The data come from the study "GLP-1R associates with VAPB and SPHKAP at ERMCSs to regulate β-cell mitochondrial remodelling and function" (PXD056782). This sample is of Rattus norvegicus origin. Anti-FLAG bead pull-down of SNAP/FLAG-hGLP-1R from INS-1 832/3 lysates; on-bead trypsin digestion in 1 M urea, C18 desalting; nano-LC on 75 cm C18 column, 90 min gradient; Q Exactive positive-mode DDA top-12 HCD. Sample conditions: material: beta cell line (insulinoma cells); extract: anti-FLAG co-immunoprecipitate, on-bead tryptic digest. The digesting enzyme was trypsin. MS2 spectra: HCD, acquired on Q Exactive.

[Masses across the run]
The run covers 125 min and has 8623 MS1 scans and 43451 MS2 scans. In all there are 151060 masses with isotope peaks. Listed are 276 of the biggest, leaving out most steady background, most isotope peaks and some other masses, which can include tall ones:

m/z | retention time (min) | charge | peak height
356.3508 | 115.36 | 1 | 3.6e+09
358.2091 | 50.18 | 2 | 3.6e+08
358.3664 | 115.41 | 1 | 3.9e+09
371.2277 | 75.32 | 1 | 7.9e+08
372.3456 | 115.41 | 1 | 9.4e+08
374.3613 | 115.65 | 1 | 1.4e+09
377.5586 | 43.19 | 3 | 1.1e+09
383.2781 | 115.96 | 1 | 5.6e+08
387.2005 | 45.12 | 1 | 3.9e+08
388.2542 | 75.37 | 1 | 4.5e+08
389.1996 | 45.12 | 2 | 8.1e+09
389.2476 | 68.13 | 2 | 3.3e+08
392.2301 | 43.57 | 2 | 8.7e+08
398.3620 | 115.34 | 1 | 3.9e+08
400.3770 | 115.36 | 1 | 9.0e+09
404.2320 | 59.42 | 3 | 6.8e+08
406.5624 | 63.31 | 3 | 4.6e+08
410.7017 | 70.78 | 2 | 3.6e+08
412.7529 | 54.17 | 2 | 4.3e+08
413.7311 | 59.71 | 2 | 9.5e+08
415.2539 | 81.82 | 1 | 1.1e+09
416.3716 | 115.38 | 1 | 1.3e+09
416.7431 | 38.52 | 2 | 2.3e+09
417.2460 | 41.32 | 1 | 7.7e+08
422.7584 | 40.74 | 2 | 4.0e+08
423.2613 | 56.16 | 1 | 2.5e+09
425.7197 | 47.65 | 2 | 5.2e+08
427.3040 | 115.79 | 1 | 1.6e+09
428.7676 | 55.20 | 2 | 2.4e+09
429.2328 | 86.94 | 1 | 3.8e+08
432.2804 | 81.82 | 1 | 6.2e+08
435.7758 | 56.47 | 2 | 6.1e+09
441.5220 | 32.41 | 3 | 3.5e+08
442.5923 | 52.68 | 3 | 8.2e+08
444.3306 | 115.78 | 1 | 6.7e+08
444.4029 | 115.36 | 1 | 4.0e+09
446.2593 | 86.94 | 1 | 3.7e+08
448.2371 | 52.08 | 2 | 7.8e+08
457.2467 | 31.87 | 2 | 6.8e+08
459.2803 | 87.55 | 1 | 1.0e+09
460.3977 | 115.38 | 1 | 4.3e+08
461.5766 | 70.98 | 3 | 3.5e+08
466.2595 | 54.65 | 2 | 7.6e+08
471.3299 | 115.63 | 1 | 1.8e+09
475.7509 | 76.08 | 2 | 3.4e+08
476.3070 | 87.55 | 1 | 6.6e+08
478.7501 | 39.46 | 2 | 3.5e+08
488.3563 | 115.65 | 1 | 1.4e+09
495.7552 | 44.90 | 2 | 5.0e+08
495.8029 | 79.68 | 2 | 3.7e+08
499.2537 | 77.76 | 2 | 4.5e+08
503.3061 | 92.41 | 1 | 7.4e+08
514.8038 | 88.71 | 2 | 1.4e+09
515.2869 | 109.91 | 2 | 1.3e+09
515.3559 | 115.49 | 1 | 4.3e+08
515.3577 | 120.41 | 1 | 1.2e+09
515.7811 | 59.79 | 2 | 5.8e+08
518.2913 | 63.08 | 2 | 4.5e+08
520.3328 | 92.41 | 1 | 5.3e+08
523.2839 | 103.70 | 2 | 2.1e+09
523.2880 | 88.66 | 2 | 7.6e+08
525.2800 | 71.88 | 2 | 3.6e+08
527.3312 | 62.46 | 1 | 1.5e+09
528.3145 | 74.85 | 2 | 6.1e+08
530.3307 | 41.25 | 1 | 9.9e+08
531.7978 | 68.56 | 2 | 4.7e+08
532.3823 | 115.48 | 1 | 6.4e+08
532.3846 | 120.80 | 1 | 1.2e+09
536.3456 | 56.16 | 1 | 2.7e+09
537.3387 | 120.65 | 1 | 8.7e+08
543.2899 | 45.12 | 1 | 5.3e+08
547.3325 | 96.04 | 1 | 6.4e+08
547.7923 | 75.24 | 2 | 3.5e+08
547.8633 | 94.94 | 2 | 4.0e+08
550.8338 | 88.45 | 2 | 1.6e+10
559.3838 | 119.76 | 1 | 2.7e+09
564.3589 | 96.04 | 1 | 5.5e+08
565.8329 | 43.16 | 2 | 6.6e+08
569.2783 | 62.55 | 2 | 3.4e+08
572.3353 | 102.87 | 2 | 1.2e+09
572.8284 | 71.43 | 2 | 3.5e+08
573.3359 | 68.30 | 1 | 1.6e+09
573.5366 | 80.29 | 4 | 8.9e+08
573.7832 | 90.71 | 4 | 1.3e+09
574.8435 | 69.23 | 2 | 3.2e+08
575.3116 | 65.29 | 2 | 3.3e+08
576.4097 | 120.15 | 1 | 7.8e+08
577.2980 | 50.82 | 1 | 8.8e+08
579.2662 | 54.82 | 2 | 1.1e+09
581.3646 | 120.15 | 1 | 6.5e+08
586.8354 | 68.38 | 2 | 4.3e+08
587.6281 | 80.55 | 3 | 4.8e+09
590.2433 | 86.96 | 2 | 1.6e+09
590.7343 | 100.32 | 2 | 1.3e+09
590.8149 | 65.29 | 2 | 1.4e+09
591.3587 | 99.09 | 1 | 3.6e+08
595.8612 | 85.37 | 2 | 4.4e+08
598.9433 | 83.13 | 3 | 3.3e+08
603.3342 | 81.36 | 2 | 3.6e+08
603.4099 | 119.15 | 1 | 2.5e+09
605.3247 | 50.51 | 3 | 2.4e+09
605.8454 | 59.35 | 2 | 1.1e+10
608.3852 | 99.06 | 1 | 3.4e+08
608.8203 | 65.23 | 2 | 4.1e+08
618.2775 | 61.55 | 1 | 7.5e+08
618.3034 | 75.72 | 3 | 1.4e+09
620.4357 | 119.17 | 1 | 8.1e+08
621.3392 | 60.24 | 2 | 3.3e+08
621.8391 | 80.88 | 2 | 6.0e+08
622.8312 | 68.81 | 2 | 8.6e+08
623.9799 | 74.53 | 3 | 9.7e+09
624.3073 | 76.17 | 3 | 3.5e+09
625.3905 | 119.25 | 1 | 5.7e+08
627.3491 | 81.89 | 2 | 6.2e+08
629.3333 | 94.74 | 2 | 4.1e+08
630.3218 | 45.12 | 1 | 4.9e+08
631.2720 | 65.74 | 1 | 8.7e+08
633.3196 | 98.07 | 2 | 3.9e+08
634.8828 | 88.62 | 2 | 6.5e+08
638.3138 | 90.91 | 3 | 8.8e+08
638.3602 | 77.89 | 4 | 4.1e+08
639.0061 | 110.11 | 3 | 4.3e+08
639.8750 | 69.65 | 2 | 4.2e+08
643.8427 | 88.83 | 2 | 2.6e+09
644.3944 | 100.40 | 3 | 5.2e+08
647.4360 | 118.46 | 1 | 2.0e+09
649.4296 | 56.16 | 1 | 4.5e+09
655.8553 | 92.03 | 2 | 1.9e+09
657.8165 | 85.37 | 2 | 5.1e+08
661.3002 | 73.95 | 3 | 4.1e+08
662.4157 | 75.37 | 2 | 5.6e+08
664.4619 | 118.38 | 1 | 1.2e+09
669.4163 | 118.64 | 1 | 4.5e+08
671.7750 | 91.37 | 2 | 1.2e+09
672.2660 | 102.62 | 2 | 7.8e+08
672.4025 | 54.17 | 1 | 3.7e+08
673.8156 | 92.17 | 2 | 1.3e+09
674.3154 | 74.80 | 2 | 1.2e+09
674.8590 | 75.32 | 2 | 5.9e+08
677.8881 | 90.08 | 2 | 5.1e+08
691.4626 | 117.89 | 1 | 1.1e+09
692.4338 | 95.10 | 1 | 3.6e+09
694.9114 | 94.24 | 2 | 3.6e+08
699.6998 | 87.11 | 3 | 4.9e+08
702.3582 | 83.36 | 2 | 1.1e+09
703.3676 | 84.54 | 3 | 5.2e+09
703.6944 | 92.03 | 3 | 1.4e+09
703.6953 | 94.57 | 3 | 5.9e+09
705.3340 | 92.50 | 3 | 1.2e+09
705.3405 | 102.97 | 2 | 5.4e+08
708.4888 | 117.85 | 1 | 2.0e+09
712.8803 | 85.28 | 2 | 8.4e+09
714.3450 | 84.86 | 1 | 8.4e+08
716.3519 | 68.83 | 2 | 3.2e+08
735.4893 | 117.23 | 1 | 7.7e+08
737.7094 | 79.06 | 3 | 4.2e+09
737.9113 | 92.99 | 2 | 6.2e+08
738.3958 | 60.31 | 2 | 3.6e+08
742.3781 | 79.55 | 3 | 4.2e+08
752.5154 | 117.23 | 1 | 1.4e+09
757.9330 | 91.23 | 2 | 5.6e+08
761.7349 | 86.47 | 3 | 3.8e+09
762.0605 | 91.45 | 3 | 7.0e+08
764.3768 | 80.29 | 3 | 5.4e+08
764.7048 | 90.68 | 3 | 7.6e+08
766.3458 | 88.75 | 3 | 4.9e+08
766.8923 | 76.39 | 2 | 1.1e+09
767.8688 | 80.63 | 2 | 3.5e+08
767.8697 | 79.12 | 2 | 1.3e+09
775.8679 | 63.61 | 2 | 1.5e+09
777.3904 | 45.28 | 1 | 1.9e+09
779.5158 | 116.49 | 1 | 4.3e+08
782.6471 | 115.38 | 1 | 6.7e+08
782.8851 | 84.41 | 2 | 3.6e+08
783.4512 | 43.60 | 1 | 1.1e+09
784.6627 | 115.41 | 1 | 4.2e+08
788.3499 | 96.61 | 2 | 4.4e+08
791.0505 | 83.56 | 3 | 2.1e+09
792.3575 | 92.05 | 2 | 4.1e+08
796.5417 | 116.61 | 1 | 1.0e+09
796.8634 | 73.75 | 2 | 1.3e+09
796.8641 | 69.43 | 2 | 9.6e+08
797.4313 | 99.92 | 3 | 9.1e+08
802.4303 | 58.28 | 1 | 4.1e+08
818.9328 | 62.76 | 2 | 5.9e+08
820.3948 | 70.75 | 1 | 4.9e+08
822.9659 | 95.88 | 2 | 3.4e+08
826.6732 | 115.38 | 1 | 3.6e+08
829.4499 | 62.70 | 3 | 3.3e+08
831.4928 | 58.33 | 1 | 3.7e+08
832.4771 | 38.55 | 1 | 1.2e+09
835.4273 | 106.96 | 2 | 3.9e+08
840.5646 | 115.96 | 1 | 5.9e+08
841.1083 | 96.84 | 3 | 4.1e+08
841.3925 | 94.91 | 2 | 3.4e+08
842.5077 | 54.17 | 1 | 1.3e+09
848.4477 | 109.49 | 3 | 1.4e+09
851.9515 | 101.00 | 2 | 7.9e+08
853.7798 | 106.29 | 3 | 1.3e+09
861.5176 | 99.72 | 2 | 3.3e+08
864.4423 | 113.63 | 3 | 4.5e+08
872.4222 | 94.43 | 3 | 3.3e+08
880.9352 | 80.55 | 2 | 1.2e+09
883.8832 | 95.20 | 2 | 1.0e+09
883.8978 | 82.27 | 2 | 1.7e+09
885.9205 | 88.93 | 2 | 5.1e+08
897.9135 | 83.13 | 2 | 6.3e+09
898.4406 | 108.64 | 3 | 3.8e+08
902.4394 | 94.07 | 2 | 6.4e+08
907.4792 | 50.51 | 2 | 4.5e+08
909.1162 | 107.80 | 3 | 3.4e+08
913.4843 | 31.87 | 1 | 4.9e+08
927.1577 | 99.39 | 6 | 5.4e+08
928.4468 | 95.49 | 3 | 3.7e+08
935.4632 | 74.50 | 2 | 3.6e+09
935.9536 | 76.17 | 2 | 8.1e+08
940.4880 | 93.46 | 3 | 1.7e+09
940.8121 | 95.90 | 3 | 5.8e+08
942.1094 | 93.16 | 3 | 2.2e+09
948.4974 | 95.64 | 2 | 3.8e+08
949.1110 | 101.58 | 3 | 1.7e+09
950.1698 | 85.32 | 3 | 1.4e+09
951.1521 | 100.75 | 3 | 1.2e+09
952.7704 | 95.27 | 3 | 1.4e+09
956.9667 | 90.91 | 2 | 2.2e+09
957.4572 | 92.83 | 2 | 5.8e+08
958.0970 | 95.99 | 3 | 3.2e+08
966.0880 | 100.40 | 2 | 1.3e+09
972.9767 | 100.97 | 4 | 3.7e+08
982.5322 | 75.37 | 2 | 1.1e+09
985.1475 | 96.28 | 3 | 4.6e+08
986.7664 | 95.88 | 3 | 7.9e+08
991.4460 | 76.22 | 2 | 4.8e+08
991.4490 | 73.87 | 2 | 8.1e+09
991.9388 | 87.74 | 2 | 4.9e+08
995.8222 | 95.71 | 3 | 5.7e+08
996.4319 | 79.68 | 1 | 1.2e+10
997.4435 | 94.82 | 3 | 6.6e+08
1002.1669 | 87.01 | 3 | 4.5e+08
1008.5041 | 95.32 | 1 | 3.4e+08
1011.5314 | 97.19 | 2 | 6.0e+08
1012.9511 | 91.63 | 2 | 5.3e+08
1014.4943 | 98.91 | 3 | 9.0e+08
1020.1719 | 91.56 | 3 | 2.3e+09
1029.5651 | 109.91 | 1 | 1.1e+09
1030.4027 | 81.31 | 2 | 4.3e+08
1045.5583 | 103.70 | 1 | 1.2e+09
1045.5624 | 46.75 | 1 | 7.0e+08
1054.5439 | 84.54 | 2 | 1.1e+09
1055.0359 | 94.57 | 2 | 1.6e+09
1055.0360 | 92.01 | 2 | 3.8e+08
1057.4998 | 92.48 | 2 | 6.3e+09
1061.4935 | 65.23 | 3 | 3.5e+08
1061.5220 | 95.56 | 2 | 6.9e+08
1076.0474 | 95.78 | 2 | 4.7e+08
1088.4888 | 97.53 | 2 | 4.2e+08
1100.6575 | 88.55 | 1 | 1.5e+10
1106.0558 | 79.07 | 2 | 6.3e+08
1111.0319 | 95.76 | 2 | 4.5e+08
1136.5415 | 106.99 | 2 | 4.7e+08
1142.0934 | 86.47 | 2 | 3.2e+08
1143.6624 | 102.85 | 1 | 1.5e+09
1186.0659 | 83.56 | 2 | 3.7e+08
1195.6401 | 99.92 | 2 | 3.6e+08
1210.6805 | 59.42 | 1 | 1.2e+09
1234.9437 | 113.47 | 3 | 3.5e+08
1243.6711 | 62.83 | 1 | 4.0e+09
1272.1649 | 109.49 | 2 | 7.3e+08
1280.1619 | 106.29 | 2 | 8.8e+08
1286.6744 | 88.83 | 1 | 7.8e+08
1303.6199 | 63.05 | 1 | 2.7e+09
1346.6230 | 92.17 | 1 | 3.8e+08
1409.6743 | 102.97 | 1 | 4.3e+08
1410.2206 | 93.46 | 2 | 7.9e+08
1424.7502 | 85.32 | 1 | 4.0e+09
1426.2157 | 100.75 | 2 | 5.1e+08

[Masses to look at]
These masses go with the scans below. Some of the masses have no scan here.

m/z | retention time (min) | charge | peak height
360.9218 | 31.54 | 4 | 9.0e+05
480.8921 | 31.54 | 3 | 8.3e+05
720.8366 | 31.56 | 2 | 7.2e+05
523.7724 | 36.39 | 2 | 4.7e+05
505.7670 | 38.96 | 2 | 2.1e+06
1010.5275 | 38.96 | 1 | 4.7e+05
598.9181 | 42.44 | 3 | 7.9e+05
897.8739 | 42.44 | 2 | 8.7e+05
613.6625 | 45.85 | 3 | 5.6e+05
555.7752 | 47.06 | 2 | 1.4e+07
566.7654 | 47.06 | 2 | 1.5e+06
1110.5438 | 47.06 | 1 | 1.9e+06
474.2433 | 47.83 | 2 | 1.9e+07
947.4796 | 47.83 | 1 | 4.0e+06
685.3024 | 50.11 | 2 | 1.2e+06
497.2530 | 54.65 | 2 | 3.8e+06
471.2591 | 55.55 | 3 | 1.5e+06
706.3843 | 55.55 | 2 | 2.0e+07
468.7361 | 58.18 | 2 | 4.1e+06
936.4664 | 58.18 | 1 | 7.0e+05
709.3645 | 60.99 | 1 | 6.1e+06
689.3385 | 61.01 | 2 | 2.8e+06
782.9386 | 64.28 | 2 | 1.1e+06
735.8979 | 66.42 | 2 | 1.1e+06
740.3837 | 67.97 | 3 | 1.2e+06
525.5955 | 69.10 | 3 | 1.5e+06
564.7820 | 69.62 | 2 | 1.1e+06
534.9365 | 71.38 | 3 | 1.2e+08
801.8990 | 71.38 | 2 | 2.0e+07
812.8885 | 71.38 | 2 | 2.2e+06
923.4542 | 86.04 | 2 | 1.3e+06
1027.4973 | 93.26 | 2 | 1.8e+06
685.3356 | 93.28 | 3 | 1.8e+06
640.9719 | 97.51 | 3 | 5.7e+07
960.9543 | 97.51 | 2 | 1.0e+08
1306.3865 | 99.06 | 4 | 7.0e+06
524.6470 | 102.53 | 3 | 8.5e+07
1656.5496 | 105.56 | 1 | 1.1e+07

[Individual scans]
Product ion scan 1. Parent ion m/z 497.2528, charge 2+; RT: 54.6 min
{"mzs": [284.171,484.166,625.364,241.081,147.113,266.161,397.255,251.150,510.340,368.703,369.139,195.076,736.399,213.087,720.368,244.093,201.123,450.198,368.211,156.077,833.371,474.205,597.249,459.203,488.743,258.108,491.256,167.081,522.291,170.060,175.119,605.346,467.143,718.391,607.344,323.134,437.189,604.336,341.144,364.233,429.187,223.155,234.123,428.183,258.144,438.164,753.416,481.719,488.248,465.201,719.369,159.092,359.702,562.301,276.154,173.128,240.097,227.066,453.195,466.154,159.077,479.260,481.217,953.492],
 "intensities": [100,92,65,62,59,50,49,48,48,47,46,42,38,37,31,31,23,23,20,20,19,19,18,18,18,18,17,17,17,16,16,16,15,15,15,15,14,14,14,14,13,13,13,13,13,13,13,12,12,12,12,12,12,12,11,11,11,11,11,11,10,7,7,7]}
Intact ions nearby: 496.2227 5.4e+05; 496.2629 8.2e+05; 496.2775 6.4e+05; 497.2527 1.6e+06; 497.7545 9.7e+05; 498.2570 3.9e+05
Plausible peptides:
#1 [-17.0265]-QEQDLLHK (0.99)
Ion assignments: 147.113 = y1 +K, 284.171 = y2 +H, 397.255 = y3 +L, 510.340 = y4 +L, 625.364 = y5 +D, 753.416 = y6 +Q, 241.081 = b2 +[-17.0265]-QE, 369.139 = b3 +Q, 484.166 = b4 +D, 597.249 = b5 +L, 266.161 = y2-H2O, 736.399 = y6-NH3, 368.211 = y6-H2O++, 368.703 = y6-NH3++, 466.154 = b4-H2O, 467.143 = b4-NH3, 213.087 = a2, 341.144 = a3, 488.248 = prec-H2O++, 488.743 = prec-NH3++, 223.155 = internal LH-CO, 240.097 = internal EQ-H2O, 244.093 = internal QD, 251.150 = internal LH, 258.108 = internal EQ, 364.233 = internal LLH, 479.260 = internal DLLH

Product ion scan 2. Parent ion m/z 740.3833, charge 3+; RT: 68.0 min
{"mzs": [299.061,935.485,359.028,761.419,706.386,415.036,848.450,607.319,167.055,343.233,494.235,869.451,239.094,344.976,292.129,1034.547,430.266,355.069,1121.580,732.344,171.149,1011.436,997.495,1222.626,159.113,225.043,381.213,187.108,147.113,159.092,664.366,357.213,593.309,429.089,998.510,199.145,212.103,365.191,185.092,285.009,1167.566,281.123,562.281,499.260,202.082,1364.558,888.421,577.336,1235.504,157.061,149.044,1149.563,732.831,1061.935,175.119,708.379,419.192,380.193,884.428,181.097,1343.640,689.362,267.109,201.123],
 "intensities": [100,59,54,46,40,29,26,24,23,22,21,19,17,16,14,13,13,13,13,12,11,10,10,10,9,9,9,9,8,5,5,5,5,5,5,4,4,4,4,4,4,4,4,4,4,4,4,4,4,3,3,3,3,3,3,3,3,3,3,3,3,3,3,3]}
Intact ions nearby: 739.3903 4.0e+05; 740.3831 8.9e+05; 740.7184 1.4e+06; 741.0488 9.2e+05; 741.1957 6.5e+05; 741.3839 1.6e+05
Plausible peptides:
#1 INHEIVYQTSVSSPSFSPVK (0.99)
Ion assignments: 147.113 = y1 +K, 343.233 = y3 +PV, 430.266 = y4 +S, 577.336 = y5 +F, 664.366 = y6 +S, 761.419 = y7 +P, 381.213 = y7++, 848.450 = y8 +S, 935.485 = y9 +S, 1034.547 = y10 +V, 1121.580 = y11 +S, 1222.626 = y12 +T, 365.191 = b3 +INH, 494.235 = b4 +E, 607.319 = b5 +I, 706.386 = b6 +V, 869.451 = b7 +Y, 499.260 = b8++ +Q, 689.362 = b6-NH3, 1167.566 = b10-H2O, 159.113 = internal SV-CO, 185.092 = internal SP, 187.108 = internal SV, 267.109 = internal HE, 292.129 = internal YQ, 380.193 = internal HEI, 419.192 = internal SPSF

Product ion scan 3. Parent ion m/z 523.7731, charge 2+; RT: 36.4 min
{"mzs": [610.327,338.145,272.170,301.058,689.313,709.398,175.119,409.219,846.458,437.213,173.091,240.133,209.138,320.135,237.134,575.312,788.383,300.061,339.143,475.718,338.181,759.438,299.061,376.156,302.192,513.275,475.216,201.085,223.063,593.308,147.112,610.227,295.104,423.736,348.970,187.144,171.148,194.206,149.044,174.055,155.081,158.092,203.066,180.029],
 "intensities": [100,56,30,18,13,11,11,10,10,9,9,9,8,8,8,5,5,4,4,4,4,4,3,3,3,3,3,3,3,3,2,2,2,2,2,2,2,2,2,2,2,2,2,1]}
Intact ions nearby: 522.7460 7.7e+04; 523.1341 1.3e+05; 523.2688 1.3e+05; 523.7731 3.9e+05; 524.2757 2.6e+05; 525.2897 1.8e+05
Plausible peptides:
#1 AEHVPSGPPR (0.99)
Ion assignments: 175.119 = y1 +R, 272.170 = y2 +P, 513.275 = y5 +SGP, 610.327 = y6 +P, 709.398 = y7 +V, 846.458 = y8 +H, 423.736 = y8++, 201.085 = b2 +AE, 338.145 = b3 +H, 437.213 = b4 +V, 158.092 = y1-NH3, 409.219 = y4-NH3, 593.308 = y6-NH3, 320.135 = b3-H2O, 173.091 = a2, 155.081 = internal GP, 209.138 = internal HV-CO, 237.134 = internal HV

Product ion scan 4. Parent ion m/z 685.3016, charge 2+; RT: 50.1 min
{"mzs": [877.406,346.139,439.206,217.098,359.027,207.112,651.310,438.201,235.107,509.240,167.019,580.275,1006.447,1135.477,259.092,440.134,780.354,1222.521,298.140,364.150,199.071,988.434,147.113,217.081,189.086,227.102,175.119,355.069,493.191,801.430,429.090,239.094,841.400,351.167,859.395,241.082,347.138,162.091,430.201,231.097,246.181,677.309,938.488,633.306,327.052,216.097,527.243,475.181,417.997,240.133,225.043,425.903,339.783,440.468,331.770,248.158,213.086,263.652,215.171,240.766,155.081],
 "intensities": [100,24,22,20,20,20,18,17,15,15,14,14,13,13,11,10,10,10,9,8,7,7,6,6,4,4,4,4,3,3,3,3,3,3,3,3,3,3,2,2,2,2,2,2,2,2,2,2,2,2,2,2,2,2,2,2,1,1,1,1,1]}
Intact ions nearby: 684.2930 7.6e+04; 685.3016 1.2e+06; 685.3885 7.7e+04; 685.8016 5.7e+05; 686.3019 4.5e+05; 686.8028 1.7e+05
Plausible peptides:
#1 FSEEPEAAASCTK (0.99)
Ion assignments: 147.113 = y1 +K, 248.158 = y2 +T, 351.167 = y3 +C, 438.201 = y4 +S, 509.240 = y5 +A, 580.275 = y6 +A, 651.310 = y7 +A, 780.354 = y8 +E, 877.406 = y9 +P, 439.206 = y9++, 1006.447 = y10 +E, 1222.521 = y12 +SE, 235.107 = b2 +FS, 364.150 = b3 +E, 493.191 = b4 +E, 633.306 = y7-H2O, 859.395 = y9-H2O, 430.201 = y9-H2O++, 988.434 = y10-H2O, 217.098 = b2-H2O, 346.139 = b3-H2O, 475.181 = b4-H2O, 207.112 = a2, 189.086 = internal SE-CO, 199.071 = internal SE-H2O, 217.081 = internal SE, 227.102 = internal EP, 231.097 = internal EE-CO, 241.082 = internal EE-H2O, 259.092 = internal EE, 298.140 = internal PEA, 527.243 = internal PEAAAS

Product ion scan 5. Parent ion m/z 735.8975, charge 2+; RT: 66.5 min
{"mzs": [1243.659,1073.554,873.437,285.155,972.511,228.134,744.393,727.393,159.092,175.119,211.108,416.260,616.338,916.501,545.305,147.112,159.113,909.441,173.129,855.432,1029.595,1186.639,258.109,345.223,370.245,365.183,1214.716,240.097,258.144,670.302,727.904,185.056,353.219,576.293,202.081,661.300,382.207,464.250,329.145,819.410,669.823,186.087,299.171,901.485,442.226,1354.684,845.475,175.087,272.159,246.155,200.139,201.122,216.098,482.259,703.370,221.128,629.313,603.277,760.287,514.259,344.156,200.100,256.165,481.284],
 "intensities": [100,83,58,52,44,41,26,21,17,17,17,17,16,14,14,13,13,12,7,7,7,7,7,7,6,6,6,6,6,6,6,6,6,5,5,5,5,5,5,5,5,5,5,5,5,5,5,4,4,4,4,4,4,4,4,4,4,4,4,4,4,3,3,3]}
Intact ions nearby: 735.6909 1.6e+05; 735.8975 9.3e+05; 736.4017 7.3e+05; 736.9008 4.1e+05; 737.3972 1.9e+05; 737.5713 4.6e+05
Plausible peptides:
#1 VQGLTVEQAEAVAR (0.99)
Ion assignments: 175.119 = y1 +R, 246.155 = y2 +A, 345.223 = y3 +V, 416.260 = y4 +A, 545.305 = y5 +E, 616.338 = y6 +A, 744.393 = y7 +Q, 873.437 = y8 +E, 972.511 = y9 +V, 1073.554 = y10 +T, 1186.639 = y11 +L, 1243.659 = y12 +G, 228.134 = b2 +VQ, 285.155 = b3 +G, 727.393 = b7, 855.432 = y8-H2O, 1354.684 = y13-NH3, 211.108 = b2-NH3, 482.259 = b5-NH3, 200.139 = a2, 173.129 = internal TV-CO, 186.087 = internal QG, 200.100 = internal QA, 201.122 = internal TV, 240.097 = internal EQ-H2O, 258.109 = internal EQ, 272.159 = internal GLT, 299.171 = internal QGL, 329.145 = internal EQA

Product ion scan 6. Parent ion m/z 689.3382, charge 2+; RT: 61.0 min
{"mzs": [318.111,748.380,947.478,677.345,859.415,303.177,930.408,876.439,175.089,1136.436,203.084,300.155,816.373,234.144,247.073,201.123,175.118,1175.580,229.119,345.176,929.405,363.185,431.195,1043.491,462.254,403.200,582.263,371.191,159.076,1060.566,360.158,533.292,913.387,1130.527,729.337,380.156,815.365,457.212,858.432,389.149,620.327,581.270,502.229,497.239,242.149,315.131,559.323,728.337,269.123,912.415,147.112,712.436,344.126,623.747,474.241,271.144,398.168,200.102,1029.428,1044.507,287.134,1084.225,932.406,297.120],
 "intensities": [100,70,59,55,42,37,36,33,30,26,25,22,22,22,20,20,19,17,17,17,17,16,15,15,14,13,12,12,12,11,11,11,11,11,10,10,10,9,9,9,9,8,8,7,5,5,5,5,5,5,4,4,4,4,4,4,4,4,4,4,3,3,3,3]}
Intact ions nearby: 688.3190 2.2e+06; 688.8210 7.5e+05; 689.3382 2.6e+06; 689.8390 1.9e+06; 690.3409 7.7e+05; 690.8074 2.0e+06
Plausible peptides:
#1 AMDLAQAGSAVESK (0.99)
Ion assignments: 147.112 = y1 +K, 234.144 = y2 +S, 363.185 = y3 +E, 462.254 = y4 +V, 533.292 = y5 +A, 620.327 = y6 +S, 677.345 = y7 +G, 748.380 = y8 +A, 876.439 = y9 +Q, 947.478 = y10 +A, 474.241 = y10++, 1060.566 = y11 +L, 1175.580 = y12 +D, 203.084 = b2 +AM, 318.111 = b3 +D, 431.195 = b4 +L, 502.229 = b5 +A, 345.176 = y3-H2O, 858.432 = y9-H2O, 859.415 = y9-NH3, 175.089 = a2, 403.200 = a4, 200.102 = internal AQ, 201.123 = internal DL-CO, 229.119 = internal DL, 247.073 = internal MD, 287.134 = internal AGSA, 300.155 = internal DLA, 360.158 = internal MDL
Apparently also in the isolation window: TGSSLNSFYDQR, charge 2, m/z 687.82; its peaks: 159.076 = b2, 175.118 = y1, 303.177 = y2, 581.270 = y4, 728.337 = y5, 815.365 = y6, 929.405 = y7

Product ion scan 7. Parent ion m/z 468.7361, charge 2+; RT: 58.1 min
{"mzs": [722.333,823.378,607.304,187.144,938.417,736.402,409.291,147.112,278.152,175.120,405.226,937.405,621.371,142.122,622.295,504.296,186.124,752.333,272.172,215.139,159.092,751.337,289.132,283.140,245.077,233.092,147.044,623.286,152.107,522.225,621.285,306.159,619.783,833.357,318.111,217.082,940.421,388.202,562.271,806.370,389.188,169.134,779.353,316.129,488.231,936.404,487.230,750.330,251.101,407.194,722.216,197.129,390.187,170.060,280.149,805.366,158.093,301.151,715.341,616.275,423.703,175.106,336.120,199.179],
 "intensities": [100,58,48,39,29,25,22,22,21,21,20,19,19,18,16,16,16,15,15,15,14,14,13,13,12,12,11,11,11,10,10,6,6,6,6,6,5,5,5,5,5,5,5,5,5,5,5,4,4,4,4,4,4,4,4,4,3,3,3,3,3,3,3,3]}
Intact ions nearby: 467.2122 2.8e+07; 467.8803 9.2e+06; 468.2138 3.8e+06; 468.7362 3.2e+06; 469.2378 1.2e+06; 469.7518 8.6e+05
Plausible peptides:
#1 LTDCVVMR (0.99)
Ion assignments: 175.120 = y1 +R, 306.159 = y2 +M, 405.226 = y3 +V, 504.296 = y4 +V, 607.304 = y5 +C, 722.333 = y6 +D, 823.378 = y7 +T, 215.139 = b2 +LT, 158.093 = y1-NH3, 289.132 = y2-NH3, 388.202 = y3-NH3, 805.366 = y7-H2O, 197.129 = b2-H2O, 187.144 = a2, 217.082 = internal TD, 318.111 = internal DCV
Apparently also in the isolation window: YDGKWEVDEMK, charge 3, m/z 467.21; its peaks: 147.112 = y1, 278.152 = y2, 336.120 = b3, 407.194 = y3, 522.225 = y4, 750.330 = y6

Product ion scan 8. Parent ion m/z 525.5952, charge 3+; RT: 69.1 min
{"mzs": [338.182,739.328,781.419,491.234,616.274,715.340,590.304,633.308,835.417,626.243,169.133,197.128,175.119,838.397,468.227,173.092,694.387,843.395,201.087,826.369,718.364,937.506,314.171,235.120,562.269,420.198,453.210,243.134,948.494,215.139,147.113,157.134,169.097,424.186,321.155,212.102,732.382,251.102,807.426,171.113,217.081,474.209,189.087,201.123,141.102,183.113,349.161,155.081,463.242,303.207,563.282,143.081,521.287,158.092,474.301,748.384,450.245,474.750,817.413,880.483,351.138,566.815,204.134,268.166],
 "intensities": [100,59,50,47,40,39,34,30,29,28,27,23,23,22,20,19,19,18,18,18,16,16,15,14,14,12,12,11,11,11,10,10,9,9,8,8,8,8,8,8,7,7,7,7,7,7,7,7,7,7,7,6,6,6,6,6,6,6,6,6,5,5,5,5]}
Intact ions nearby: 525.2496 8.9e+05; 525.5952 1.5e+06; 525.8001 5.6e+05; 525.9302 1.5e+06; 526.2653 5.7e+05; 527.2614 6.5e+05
Plausible peptides:
#1 [+43.0058]-VPHNAAVQVYDYR (0.85)
Ion assignments: 175.119 = y1 +R, 338.182 = y2 +Y, 453.210 = y3 +D, 616.274 = y4 +Y, 715.340 = y5 +V, 843.395 = y6 +Q, 143.081 = b1 +[+43.0058]-V, 491.234 = b4 +PHN, 562.269 = b5 +A, 633.308 = b6 +A, 732.382 = b7 +V, 158.092 = y1-NH3, 321.155 = y2-NH3, 826.369 = y6-NH3, 474.209 = b4-NH3, 463.242 = a4, 349.161 = internal PHN, 420.198 = internal PHNA, 590.304 = internal PHNAAV

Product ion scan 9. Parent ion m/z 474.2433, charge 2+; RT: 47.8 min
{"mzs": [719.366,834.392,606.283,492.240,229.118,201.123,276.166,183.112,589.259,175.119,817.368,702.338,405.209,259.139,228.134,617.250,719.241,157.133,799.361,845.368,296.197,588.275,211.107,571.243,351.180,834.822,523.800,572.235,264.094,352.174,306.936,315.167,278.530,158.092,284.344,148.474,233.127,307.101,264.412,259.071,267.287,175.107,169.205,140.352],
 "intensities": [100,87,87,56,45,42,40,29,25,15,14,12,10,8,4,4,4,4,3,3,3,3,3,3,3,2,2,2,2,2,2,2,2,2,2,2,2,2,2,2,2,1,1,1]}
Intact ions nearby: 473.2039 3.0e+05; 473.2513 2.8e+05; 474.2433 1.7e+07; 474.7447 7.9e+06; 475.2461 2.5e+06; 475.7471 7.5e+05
Plausible peptides:
#1 LDLNSETR (0.99)
Ion assignments: 175.119 = y1 +R, 276.166 = y2 +T, 405.209 = y3 +E, 492.240 = y4 +S, 606.283 = y5 +N, 719.366 = y6 +L, 834.392 = y7 +D, 229.118 = b2 +LD, 158.092 = y1-NH3, 259.139 = y2-NH3, 588.275 = y5-H2O, 589.259 = y5-NH3, 702.338 = y6-NH3, 351.180 = y6-H2O++, 817.368 = y7-NH3, 211.107 = b2-H2O, 201.123 = a2, 228.134 = internal LN, 315.167 = internal LNS

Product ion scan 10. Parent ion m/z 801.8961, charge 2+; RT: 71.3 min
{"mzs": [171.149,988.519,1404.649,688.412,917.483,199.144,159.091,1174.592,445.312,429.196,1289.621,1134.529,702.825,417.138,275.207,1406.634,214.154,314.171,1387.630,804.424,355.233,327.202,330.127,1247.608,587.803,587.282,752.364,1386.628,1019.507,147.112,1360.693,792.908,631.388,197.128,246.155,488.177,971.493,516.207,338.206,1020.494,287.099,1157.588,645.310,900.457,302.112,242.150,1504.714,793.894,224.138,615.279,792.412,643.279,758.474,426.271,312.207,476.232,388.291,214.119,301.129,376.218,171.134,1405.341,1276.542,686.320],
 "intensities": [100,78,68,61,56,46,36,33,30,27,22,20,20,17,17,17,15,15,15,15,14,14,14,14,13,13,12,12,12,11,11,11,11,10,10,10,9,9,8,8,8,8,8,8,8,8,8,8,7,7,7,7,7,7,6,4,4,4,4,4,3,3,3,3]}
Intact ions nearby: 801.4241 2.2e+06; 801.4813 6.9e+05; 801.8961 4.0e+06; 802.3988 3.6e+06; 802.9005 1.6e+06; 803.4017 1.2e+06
Plausible peptides:
#1 VVDDWANDGWGLKK (0.99)
Ion assignments: 147.112 = y1 +K, 275.207 = y2 +K, 388.291 = y3 +L, 445.312 = y4 +G, 631.388 = y5 +W, 688.412 = y6 +G, 917.483 = y8 +ND, 988.519 = y9 +A, 1174.592 = y10 +W, 587.803 = y10++, 1289.621 = y11 +D, 645.310 = y11++, 1404.649 = y12 +D, 702.825 = y12++, 752.364 = y13++ +V, 199.144 = b2 +VV, 314.171 = b3 +D, 429.196 = b4 +D, 615.279 = b5 +W, 900.457 = y8-NH3, 971.493 = y9-NH3, 1386.628 = y12-H2O, 1387.630 = y12-NH3, 171.149 = a2, 587.282 = a5, 287.099 = internal NDG, 301.129 = internal GWG, 302.112 = internal DW, 330.127 = internal VDD, 417.138 = internal DDW, 488.177 = internal DDWA, 516.207 = internal VDDW, 159.091 = W immonium
Apparently also in the isolation window: QLLLDSQSQLEEAK, charge 2, m/z 801.42; its peaks: 242.150 = b2, 355.233 = b3, 476.232 = y4, 1134.529 = y10, 1247.608 = y11, 1360.693 = y12

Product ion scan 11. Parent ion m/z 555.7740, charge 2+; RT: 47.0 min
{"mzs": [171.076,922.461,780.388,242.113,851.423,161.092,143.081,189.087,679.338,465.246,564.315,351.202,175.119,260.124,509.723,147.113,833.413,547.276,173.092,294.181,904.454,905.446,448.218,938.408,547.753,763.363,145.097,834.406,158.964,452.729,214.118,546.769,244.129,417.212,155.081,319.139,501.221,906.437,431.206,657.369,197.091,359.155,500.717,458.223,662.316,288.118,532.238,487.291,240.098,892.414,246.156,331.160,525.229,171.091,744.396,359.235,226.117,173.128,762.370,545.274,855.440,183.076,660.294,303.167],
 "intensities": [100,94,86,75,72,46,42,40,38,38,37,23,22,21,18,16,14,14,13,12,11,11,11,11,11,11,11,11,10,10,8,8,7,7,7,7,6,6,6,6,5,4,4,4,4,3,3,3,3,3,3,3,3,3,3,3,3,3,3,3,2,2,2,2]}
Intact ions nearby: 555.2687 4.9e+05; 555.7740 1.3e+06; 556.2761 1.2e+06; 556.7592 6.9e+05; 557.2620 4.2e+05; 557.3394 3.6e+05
Plausible peptides:
#1 STAATDVNGFK (0.99)
Ion assignments: 147.113 = y1 +K, 294.181 = y2 +F, 351.202 = y3 +G, 465.246 = y4 +N, 564.315 = y5 +V, 679.338 = y6 +D, 780.388 = y7 +T, 851.423 = y8 +A, 922.461 = y9 +A, 189.087 = b2 +ST, 260.124 = b3 +A, 331.160 = b4 +A, 448.218 = y4-NH3, 662.316 = y6-NH3, 762.370 = y7-H2O, 763.363 = y7-NH3, 833.413 = y8-H2O, 834.406 = y8-NH3, 417.212 = y8-H2O++, 904.454 = y9-H2O, 452.729 = y9-H2O++, 171.076 = b2-H2O, 242.113 = b3-H2O, 161.092 = a2, 303.167 = a4, 546.769 = prec-H2O++, 143.081 = internal AA, 145.097 = internal TA-CO, 155.081 = internal TA-H2O, 173.092 = internal TA, 214.118 = internal VN, 226.117 = internal TAA-H2O, 244.129 = internal TAA, 288.118 = internal ATD, 319.139 = internal NGF, 359.155 = internal AATD

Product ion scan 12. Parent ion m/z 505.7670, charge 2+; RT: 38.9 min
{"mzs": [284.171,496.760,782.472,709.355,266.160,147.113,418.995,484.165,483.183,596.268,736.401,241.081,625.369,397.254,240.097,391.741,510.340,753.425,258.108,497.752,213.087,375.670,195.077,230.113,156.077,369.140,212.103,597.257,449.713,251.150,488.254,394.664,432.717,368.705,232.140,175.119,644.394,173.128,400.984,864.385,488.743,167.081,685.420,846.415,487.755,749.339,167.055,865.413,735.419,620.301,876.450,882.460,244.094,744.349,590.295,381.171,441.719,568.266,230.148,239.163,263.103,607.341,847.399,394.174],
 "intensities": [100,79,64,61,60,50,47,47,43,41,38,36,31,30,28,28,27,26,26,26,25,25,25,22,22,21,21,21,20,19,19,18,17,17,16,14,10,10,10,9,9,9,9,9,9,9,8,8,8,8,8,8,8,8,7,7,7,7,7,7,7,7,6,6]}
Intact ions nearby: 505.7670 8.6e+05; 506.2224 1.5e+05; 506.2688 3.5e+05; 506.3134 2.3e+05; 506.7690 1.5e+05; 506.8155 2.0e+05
Compared with scan 1, the neutral mass is about 17.03 Da heavier. Recurring here: that scan's y1, y2, y3, y4, y5 and y6. Shifted by that mass: scan 1's b2 to 258.108.
Plausible peptides:
#1 QEQDLLHK (0.99)
Ion assignments: 147.113 = y1 +K, 284.171 = y2 +H, 397.254 = y3 +L, 510.340 = y4 +L, 625.369 = y5 +D, 753.425 = y6 +Q, 882.460 = y7 +E, 258.108 = b2 +QE, 432.717 = b7++, 266.160 = y2-H2O, 735.419 = y6-H2O, 736.401 = y6-NH3, 368.705 = y6-NH3++, 240.097 = b2-H2O, 241.081 = b2-NH3, 369.140 = b3-NH3, 483.183 = b4-H2O, 484.165 = b4-NH3, 596.268 = b5-H2O, 597.257 = b5-NH3, 709.355 = b6-H2O, 846.415 = b7-H2O, 847.399 = b7-NH3, 230.113 = a2, 496.760 = prec-H2O++, 244.094 = internal QD, 251.150 = internal LH

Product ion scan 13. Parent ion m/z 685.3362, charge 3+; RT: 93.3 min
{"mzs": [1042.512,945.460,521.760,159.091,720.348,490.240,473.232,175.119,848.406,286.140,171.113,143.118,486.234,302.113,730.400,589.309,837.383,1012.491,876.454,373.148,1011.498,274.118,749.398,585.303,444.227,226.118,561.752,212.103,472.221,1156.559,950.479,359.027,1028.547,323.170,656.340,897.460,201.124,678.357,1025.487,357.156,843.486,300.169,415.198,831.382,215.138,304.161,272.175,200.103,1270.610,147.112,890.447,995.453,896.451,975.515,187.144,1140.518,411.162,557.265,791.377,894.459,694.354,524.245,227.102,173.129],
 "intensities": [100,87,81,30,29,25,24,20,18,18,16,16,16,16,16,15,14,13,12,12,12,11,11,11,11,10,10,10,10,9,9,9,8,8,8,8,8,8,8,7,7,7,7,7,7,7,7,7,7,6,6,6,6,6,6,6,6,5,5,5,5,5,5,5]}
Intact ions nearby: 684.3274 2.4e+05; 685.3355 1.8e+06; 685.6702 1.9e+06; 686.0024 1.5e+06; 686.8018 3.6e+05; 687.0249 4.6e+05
Plausible peptides:
#1 VADWLAQNNPPQMVWER (0.99)
Ion assignments: 175.119 = y1 +R, 304.161 = y2 +E, 490.240 = y3 +W, 589.309 = y4 +V, 720.348 = y5 +M, 848.406 = y6 +Q, 945.460 = y7 +P, 473.232 = y7++, 1042.512 = y8 +P, 521.760 = y8++, 1156.559 = y9 +N, 171.113 = b2 +VA, 286.140 = b3 +D, 472.221 = b4 +W, 585.303 = b5 +L, 656.340 = b6 +A, 1012.491 = b9 +QNN, 831.382 = y6-NH3, 1025.487 = y8-NH3, 995.453 = b9-NH3, 143.118 = a2, 444.227 = a4, 200.103 = internal AQ, 212.103 = internal NP, 226.118 = internal PQ, 272.175 = internal WL-CO, 274.118 = internal DW-CO, 300.169 = internal WL, 302.113 = internal DW, 323.170 = internal PPQ, 357.156 = internal PQM, 373.148 = internal ADW, 415.198 = internal DWL, 486.234 = internal ADWL, 159.091 = W immonium

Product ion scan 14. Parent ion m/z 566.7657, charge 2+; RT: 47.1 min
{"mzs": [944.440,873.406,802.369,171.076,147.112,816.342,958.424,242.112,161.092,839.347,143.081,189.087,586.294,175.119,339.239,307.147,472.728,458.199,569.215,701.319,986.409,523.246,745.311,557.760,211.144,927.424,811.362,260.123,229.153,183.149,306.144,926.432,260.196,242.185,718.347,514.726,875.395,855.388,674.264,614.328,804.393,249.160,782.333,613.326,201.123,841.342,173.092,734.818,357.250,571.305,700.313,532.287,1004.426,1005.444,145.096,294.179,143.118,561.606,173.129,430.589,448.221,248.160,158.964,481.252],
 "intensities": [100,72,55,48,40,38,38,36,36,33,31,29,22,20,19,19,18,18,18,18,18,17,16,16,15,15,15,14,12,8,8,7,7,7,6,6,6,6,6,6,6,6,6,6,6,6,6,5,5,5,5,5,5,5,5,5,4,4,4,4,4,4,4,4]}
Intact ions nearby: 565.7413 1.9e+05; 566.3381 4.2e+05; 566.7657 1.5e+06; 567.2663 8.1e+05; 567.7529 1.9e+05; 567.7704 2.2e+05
Compared with scan 11, the neutral mass is about 21.98 Da heavier. The peaks in common include that scan's b2, b3, y1 and y2. Shifted by that mass: that scan's y6 to 701.319, y7 to 802.369, y8 to 873.406, y9 to 944.440.
Plausible peptides:
#1 STAATDVNGFK with a sodium ion in place of a proton (+21.982 Da); the site is not settled (0.90)
Ion assignments: 147.112 = y1 +K, 294.179 = y2 +F, 701.319 = y6, 802.369 = y7 +T, 873.406 = y8 +A, 944.440 = y9 +A, 472.728 = y9++, 523.246 = y10++ +T, 189.087 = b2 +ST, 260.123 = b3 +A, 569.215 = b6 +ATD[+21.9819], 782.333 = b8 +VN, 839.347 = b9 +G, 986.409 = b10 +F, 448.221 = y4-NH3, 855.388 = y8-H2O, 926.432 = y9-H2O, 927.424 = y9-NH3, 171.076 = b2-H2O, 242.112 = b3-H2O, 161.092 = a2, 958.424 = a10, 557.760 = prec-H2O++, 143.081 = internal AA, 145.096 = internal TA-CO, 173.092 = internal TA

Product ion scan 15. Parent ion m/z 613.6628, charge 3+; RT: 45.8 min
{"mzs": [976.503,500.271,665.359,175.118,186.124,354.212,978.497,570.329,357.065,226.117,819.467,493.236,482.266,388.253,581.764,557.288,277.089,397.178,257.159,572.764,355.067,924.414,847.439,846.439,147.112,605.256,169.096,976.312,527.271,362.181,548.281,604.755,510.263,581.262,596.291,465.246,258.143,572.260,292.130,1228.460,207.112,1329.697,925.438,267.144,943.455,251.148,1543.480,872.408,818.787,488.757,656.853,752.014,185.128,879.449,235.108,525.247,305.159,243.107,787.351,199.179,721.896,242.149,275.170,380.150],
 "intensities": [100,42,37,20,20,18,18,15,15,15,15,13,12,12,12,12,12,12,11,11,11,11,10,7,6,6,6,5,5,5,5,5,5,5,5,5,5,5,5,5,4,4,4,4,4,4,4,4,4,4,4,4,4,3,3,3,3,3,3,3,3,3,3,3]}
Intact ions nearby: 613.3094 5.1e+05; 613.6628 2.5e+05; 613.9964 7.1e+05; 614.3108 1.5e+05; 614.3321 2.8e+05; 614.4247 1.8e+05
Plausible peptides:
#1 GPQNIPAGKPSLQTSSTR (0.90)
Ion assignments: 175.118 = y1 +R, 879.449 = y8, 976.503 = y9 +P, 488.757 = y9++, 1329.697 = y13, 665.359 = y13++, 721.896 = y14++ +I, 397.178 = b4, 510.263 = b5 +I, 656.853 = y13-NH3++, 380.150 = b4-NH3, 493.236 = b5-NH3, 846.439 = b9-NH3, 482.266 = a5, 226.117 = internal PAG, 257.159 = internal AGK, 354.212 = internal PAGK

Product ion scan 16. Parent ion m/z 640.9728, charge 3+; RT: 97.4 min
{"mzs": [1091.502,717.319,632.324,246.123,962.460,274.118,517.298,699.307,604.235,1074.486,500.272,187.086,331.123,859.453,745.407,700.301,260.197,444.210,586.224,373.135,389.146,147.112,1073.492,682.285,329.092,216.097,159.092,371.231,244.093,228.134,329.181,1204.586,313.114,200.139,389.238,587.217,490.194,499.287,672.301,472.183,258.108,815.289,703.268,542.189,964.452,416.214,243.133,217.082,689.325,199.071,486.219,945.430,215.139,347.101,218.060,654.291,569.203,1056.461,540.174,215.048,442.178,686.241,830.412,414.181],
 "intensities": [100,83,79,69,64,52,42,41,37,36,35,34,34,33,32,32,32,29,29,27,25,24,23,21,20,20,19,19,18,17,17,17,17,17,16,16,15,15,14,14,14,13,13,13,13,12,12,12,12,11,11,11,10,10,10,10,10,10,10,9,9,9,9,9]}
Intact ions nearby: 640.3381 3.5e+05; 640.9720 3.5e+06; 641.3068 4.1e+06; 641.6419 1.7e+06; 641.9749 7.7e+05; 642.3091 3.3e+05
Plausible peptides:
#1 SWDTNLIECNLDQELK (0.99)
Ion assignments: 147.112 = y1 +K, 260.197 = y2 +L, 389.238 = y3 +E, 517.298 = y4 +Q, 632.324 = y5 +D, 745.407 = y6 +L, 859.453 = y7 +N, 962.460 = y8 +C, 1091.502 = y9 +E, 1204.586 = y10 +I, 274.118 = b2 +SW, 389.146 = b3 +D, 490.194 = b4 +T, 604.235 = b5 +N, 717.319 = b6 +L, 371.231 = y3-H2O, 499.287 = y4-H2O, 500.272 = y4-NH3, 945.430 = y8-NH3, 1073.492 = y9-H2O, 1074.486 = y9-NH3, 472.183 = b4-H2O, 586.224 = b5-H2O, 699.307 = b6-H2O, 246.123 = a2, 689.325 = a6, 199.071 = internal DT-H2O, 200.139 = internal NL-CO, 215.139 = internal IE-CO, 216.097 = internal TN, 217.082 = internal DT, 218.060 = internal CN, 228.134 = internal NL, 243.133 = internal IE, 244.093 = internal DQ, 258.108 = internal QE, 313.114 = internal DTN-H2O, 329.092 = internal ECN-H2O, 329.181 = internal TNL, 331.123 = internal DTN, 347.101 = internal ECN, 373.135 = internal DQE, 444.210 = internal DTNL, 486.219 = internal LDQE, 159.092 = W immonium

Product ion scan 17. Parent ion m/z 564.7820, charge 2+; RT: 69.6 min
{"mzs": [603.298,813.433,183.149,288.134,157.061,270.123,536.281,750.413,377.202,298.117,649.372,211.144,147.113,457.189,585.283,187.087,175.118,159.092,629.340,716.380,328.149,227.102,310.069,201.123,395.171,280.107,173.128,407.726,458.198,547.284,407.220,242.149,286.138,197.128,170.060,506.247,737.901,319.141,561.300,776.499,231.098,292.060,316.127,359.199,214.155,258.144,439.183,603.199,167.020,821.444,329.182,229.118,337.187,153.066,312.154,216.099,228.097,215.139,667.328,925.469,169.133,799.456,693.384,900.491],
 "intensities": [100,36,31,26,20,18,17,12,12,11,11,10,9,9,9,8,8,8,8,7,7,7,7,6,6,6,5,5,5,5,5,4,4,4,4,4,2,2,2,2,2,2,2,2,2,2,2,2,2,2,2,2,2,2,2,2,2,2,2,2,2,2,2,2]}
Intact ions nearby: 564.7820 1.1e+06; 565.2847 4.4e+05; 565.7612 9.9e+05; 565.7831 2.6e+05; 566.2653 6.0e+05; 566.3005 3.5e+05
Plausible peptides:
#1 EWPIPETEK (0.99)
Ion assignments: 147.113 = y1 +K, 377.202 = y3 +TE, 506.247 = y4 +E, 603.298 = y5 +P, 716.380 = y6 +I, 813.433 = y7 +P, 407.220 = y7++, 316.127 = b2 +EW, 258.144 = y2-H2O, 585.283 = y5-H2O, 298.117 = b2-H2O, 395.171 = b3-H2O, 288.134 = a2, 183.149 = internal PI-CO, 211.144 = internal PI, 227.102 = internal PE, 231.098 = internal ET, 328.149 = internal PET, 457.189 = internal PETE, 667.328 = internal PIPETE, 159.092 = W immonium, 407.726 = y7++ isotope

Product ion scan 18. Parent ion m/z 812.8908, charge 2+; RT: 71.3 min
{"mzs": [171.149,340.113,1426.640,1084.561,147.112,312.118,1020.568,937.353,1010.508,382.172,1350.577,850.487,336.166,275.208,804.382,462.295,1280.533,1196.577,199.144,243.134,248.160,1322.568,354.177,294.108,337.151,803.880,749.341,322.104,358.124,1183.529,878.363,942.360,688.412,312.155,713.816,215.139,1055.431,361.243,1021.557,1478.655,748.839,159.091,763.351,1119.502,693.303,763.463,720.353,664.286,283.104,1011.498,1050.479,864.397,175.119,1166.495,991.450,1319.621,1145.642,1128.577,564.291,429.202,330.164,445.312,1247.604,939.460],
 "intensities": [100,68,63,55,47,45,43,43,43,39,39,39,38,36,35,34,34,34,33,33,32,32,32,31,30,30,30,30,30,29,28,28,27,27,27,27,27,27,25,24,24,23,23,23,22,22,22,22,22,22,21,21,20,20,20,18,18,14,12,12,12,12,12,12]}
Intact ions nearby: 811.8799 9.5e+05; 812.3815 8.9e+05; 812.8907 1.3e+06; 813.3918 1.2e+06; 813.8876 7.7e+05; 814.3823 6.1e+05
Relative to scan 10, this peptide measures about 21.99 Da heavier. The peaks in common include that scan's b2, b4, y1, y2, y4 and y6. Shifted by that mass, divided by the ion's charge: scan 10's y8 to 939.460, y9 to 1010.508, y10 to 1196.577, y12 to 1426.640, y12++ to 713.816.
Plausible peptides:
#1 VVDDWANDGWGLKK + a sodium ion in place of a proton (+21.982 Da) (site open) (0.90)
Ion assignments: 147.112 = y1 +K, 275.208 = y2 +K, 445.312 = y4 +GL, 688.412 = y6 +GW, 939.460 = y8 +ND[+21.9819], 1010.508 = y9 +A, 1196.577 = y10 +W, 1426.640 = y12 +DD, 713.816 = y12++, 763.351 = y13++ +V, 199.144 = b2 +VV, 429.202 = b4 +DD, 937.353 = b8, 1350.577 = b12, 1478.655 = b13 +K, 171.149 = a2, 1322.568 = a12, 803.880 = prec-H2O++, 804.382 = prec-NH3++, 159.091 = W immonium

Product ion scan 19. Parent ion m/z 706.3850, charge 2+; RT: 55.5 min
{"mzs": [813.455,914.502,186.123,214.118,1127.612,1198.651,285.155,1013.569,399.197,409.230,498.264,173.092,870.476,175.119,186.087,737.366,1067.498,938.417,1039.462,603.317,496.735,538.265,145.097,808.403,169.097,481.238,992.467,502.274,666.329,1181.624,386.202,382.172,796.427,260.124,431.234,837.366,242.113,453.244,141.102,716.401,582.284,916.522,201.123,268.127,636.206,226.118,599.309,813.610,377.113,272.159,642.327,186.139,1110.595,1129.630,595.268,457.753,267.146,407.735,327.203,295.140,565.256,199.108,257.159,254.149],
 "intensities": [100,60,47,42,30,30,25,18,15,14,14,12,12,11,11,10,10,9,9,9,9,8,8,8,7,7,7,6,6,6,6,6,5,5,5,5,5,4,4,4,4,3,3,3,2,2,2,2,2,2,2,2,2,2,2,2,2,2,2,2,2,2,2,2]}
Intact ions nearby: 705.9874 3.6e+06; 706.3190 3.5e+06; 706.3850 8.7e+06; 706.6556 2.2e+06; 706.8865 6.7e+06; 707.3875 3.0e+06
Plausible peptides:
#1 NVANVTPLTAQQR (0.99)
Ion assignments: 175.119 = y1 +R, 431.234 = y3 +QQ, 502.274 = y4 +A, 603.317 = y5 +T, 716.401 = y6 +L, 813.455 = y7 +P, 914.502 = y8 +T, 457.753 = y8++, 1013.569 = y9 +V, 1127.612 = y10 +N, 1198.651 = y11 +A, 214.118 = b2 +NV, 285.155 = b3 +A, 399.197 = b4 +N, 498.264 = b5 +V, 599.309 = b6 +T, 796.427 = y7-NH3, 1110.595 = y10-NH3, 1181.624 = y11-NH3, 267.146 = b3-H2O, 268.127 = b3-NH3, 382.172 = b4-NH3, 481.238 = b5-NH3, 582.284 = b6-NH3, 186.123 = a2, 257.159 = a3, 145.097 = internal TA-CO, 173.092 = internal TA, 186.087 = internal AN, 199.108 = internal TP, 201.123 = internal VT, 386.202 = internal ANVT

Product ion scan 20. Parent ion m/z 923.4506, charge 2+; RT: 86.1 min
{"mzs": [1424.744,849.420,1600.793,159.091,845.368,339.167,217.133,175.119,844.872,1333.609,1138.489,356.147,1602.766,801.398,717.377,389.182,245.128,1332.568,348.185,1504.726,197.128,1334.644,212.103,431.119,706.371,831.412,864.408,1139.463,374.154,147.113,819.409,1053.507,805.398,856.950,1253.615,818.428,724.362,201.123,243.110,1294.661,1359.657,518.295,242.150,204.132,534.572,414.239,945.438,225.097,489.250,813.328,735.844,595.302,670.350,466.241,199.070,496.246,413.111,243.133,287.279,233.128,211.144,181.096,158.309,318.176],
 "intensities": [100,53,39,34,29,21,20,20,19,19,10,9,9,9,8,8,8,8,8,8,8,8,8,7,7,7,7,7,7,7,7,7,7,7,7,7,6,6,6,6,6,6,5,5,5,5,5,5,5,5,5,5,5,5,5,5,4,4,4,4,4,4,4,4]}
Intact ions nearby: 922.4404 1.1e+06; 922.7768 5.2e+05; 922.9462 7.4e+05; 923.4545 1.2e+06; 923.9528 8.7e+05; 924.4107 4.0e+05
Plausible peptides:
#1 FPPGLEAAEQSAEGLGSGK via the M+1 peak (0.70)
Ion assignments: 147.113 = y1 +K, 204.132 = y2 +G, 348.185 = y4 +GS, 518.295 = y6 +GL, 805.398 = y9 +SAE, 1333.609 = y14, 1600.793 = y17 +PGL, 849.420 = y18++ +P, 245.128 = b2 +FP, 217.133 = a2

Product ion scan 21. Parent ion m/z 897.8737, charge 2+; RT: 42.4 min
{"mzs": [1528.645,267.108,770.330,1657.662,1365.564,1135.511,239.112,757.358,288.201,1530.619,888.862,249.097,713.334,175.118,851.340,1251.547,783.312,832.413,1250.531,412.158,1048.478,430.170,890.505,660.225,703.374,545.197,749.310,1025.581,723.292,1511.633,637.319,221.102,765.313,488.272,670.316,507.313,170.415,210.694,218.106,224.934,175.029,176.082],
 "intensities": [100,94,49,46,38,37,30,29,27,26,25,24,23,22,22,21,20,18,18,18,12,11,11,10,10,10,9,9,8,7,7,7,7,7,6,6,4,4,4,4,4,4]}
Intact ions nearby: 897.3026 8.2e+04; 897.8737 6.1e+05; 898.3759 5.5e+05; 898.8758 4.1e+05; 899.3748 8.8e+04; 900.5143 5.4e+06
Plausible peptides:
#1 HEYDDSSEEQSAEIR (0.99)
Ion assignments: 175.118 = y1 +R, 288.201 = y2 +I, 703.374 = y6, 832.413 = y7 +E, 1048.478 = y9 +SE, 1135.511 = y10 +S, 1250.531 = y11 +D, 1365.564 = y12 +D, 1528.645 = y13 +Y, 1657.662 = y14 +E, 267.108 = b2 +HE, 430.170 = b3 +Y, 545.197 = b4 +D, 660.225 = b5 +D, 1511.633 = y13-NH3, 249.097 = b2-H2O, 412.158 = b3-H2O, 239.112 = a2, 888.862 = prec-H2O++

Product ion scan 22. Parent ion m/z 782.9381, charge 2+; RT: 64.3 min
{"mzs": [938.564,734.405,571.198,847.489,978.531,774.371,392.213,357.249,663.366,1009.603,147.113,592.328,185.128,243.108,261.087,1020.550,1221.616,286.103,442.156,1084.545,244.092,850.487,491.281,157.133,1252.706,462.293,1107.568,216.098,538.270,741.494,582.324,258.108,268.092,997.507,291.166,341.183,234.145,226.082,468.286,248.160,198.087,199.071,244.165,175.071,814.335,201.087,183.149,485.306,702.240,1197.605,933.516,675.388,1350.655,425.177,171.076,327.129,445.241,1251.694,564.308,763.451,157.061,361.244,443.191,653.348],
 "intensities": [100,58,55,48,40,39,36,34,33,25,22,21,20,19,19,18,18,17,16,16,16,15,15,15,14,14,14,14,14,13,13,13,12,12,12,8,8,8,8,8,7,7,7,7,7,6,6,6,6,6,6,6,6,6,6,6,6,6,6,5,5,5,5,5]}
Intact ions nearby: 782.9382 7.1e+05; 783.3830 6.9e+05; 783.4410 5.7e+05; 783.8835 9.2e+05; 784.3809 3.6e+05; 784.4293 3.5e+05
Plausible peptides:
#1 LAEGGQAPAATLQPLK (0.90)
Ion assignments: 147.113 = y1 +K, 357.249 = y3 +PL, 485.306 = y4 +Q, 938.564 = y9, 1009.603 = y10 +A, 1251.694 = y13 +GGQ, 185.128 = b2 +LA, 468.286 = y4-NH3, 157.133 = a2, 226.082 = internal EGG-H2O, 243.108 = internal GGQ, 244.092 = internal EGG, 258.108 = internal AEG, 341.183 = internal PAAT, 582.324 = internal PAATLQ
Apparently also in the isolation window: QSENEMLAATVTGSK, charge 2, m/z 783.38; its peaks: 216.098 = b2, 234.145 = y2, 291.166 = y3, 392.213 = y4, 491.281 = y5, 592.328 = y6, 663.366 = y7, 734.405 = y8, 847.489 = y9, 978.531 = y10, 1107.568 = y11, 1221.616 = y12, 1350.655 = y13

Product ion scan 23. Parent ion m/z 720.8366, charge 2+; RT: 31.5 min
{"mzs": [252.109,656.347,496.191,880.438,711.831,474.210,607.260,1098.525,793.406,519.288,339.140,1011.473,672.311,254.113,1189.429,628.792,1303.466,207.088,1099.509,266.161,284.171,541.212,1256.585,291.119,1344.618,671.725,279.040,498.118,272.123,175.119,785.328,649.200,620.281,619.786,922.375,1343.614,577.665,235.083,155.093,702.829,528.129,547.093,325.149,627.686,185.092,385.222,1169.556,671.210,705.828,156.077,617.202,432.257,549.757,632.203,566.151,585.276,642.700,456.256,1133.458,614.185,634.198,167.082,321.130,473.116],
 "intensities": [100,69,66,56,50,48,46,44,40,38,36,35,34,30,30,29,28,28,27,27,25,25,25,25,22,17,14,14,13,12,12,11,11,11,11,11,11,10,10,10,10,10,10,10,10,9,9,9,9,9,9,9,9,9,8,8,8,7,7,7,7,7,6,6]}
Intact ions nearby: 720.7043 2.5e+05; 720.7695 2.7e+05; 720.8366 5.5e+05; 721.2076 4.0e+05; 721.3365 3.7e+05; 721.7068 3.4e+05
Plausible peptides:
#1 PSSASMSHHSSGLR (0.99)
Ion assignments: 175.119 = y1 +R, 432.257 = y4 +SGL, 519.288 = y5 +S, 656.347 = y6 +H, 793.406 = y7 +H, 880.438 = y8 +S, 1011.473 = y9 +M, 1098.525 = y10 +S, 549.757 = y10++, 1169.556 = y11 +A, 585.276 = y11++, 1256.585 = y12 +S, 628.792 = y12++, 1343.614 = y13 +S, 672.311 = y13++, 185.092 = b2 +PS, 272.123 = b3 +S, 785.328 = b8, 922.375 = b9 +H, 619.786 = y12-H2O++, 620.281 = y12-NH3++, 167.082 = b2-H2O, 254.113 = b3-H2O, 325.149 = b4-H2O, 711.831 = prec-H2O++

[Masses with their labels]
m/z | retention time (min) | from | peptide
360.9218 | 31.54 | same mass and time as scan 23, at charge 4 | PSSASMSHHSSGLR
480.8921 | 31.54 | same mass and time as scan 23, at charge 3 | PSSASMSHHSSGLR
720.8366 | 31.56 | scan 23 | PSSASMSHHSSGLR
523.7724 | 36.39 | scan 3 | AEHVPSGPPR
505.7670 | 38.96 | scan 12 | QEQDLLHK
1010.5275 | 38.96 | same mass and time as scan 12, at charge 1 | QEQDLLHK
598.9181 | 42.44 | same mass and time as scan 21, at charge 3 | HEYDDSSEEQSAEIR
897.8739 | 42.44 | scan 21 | HEYDDSSEEQSAEIR
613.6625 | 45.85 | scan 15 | GPQNIPAGKPSLQTSSTR
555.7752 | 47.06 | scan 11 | STAATDVNGFK
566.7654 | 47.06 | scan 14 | STAATDVNGFK plus a sodium ion in place of a proton (+21.982 Da), site not determined
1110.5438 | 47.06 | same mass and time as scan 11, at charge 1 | STAATDVNGFK
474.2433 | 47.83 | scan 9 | LDLNSETR
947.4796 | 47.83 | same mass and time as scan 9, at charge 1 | LDLNSETR
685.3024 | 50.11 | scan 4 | FSEEPEAAASCTK
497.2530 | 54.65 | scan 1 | [-17.0265]-QEQDLLHK
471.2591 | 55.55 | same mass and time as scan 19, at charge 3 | NVANVTPLTAQQR
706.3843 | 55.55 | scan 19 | NVANVTPLTAQQR
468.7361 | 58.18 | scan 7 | LTDCVVMR
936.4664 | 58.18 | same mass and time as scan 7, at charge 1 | LTDCVVMR
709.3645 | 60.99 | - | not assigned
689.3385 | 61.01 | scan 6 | AMDLAQAGSAVESK
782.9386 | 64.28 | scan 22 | LAEGGQAPAATLQPLK
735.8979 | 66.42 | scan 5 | VQGLTVEQAEAVAR
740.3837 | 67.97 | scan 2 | INHEIVYQTSVSSPSFSPVK
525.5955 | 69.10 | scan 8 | [+43.0058]-VPHNAAVQVYDYR
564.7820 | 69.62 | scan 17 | EWPIPETEK
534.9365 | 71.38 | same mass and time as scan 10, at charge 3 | VVDDWANDGWGLKK
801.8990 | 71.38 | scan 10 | VVDDWANDGWGLKK
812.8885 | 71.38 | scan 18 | VVDDWANDGWGLKK + a sodium ion in place of a proton (+21.982 Da) (site open)
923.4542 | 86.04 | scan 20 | FPPGLEAAEQSAEGLGSGK via the M+1 peak (uncertain)
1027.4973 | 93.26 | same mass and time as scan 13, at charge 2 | VADWLAQNNPPQMVWER
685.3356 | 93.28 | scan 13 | VADWLAQNNPPQMVWER
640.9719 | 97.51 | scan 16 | SWDTNLIECNLDQELK
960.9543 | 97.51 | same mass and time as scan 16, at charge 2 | SWDTNLIECNLDQELK
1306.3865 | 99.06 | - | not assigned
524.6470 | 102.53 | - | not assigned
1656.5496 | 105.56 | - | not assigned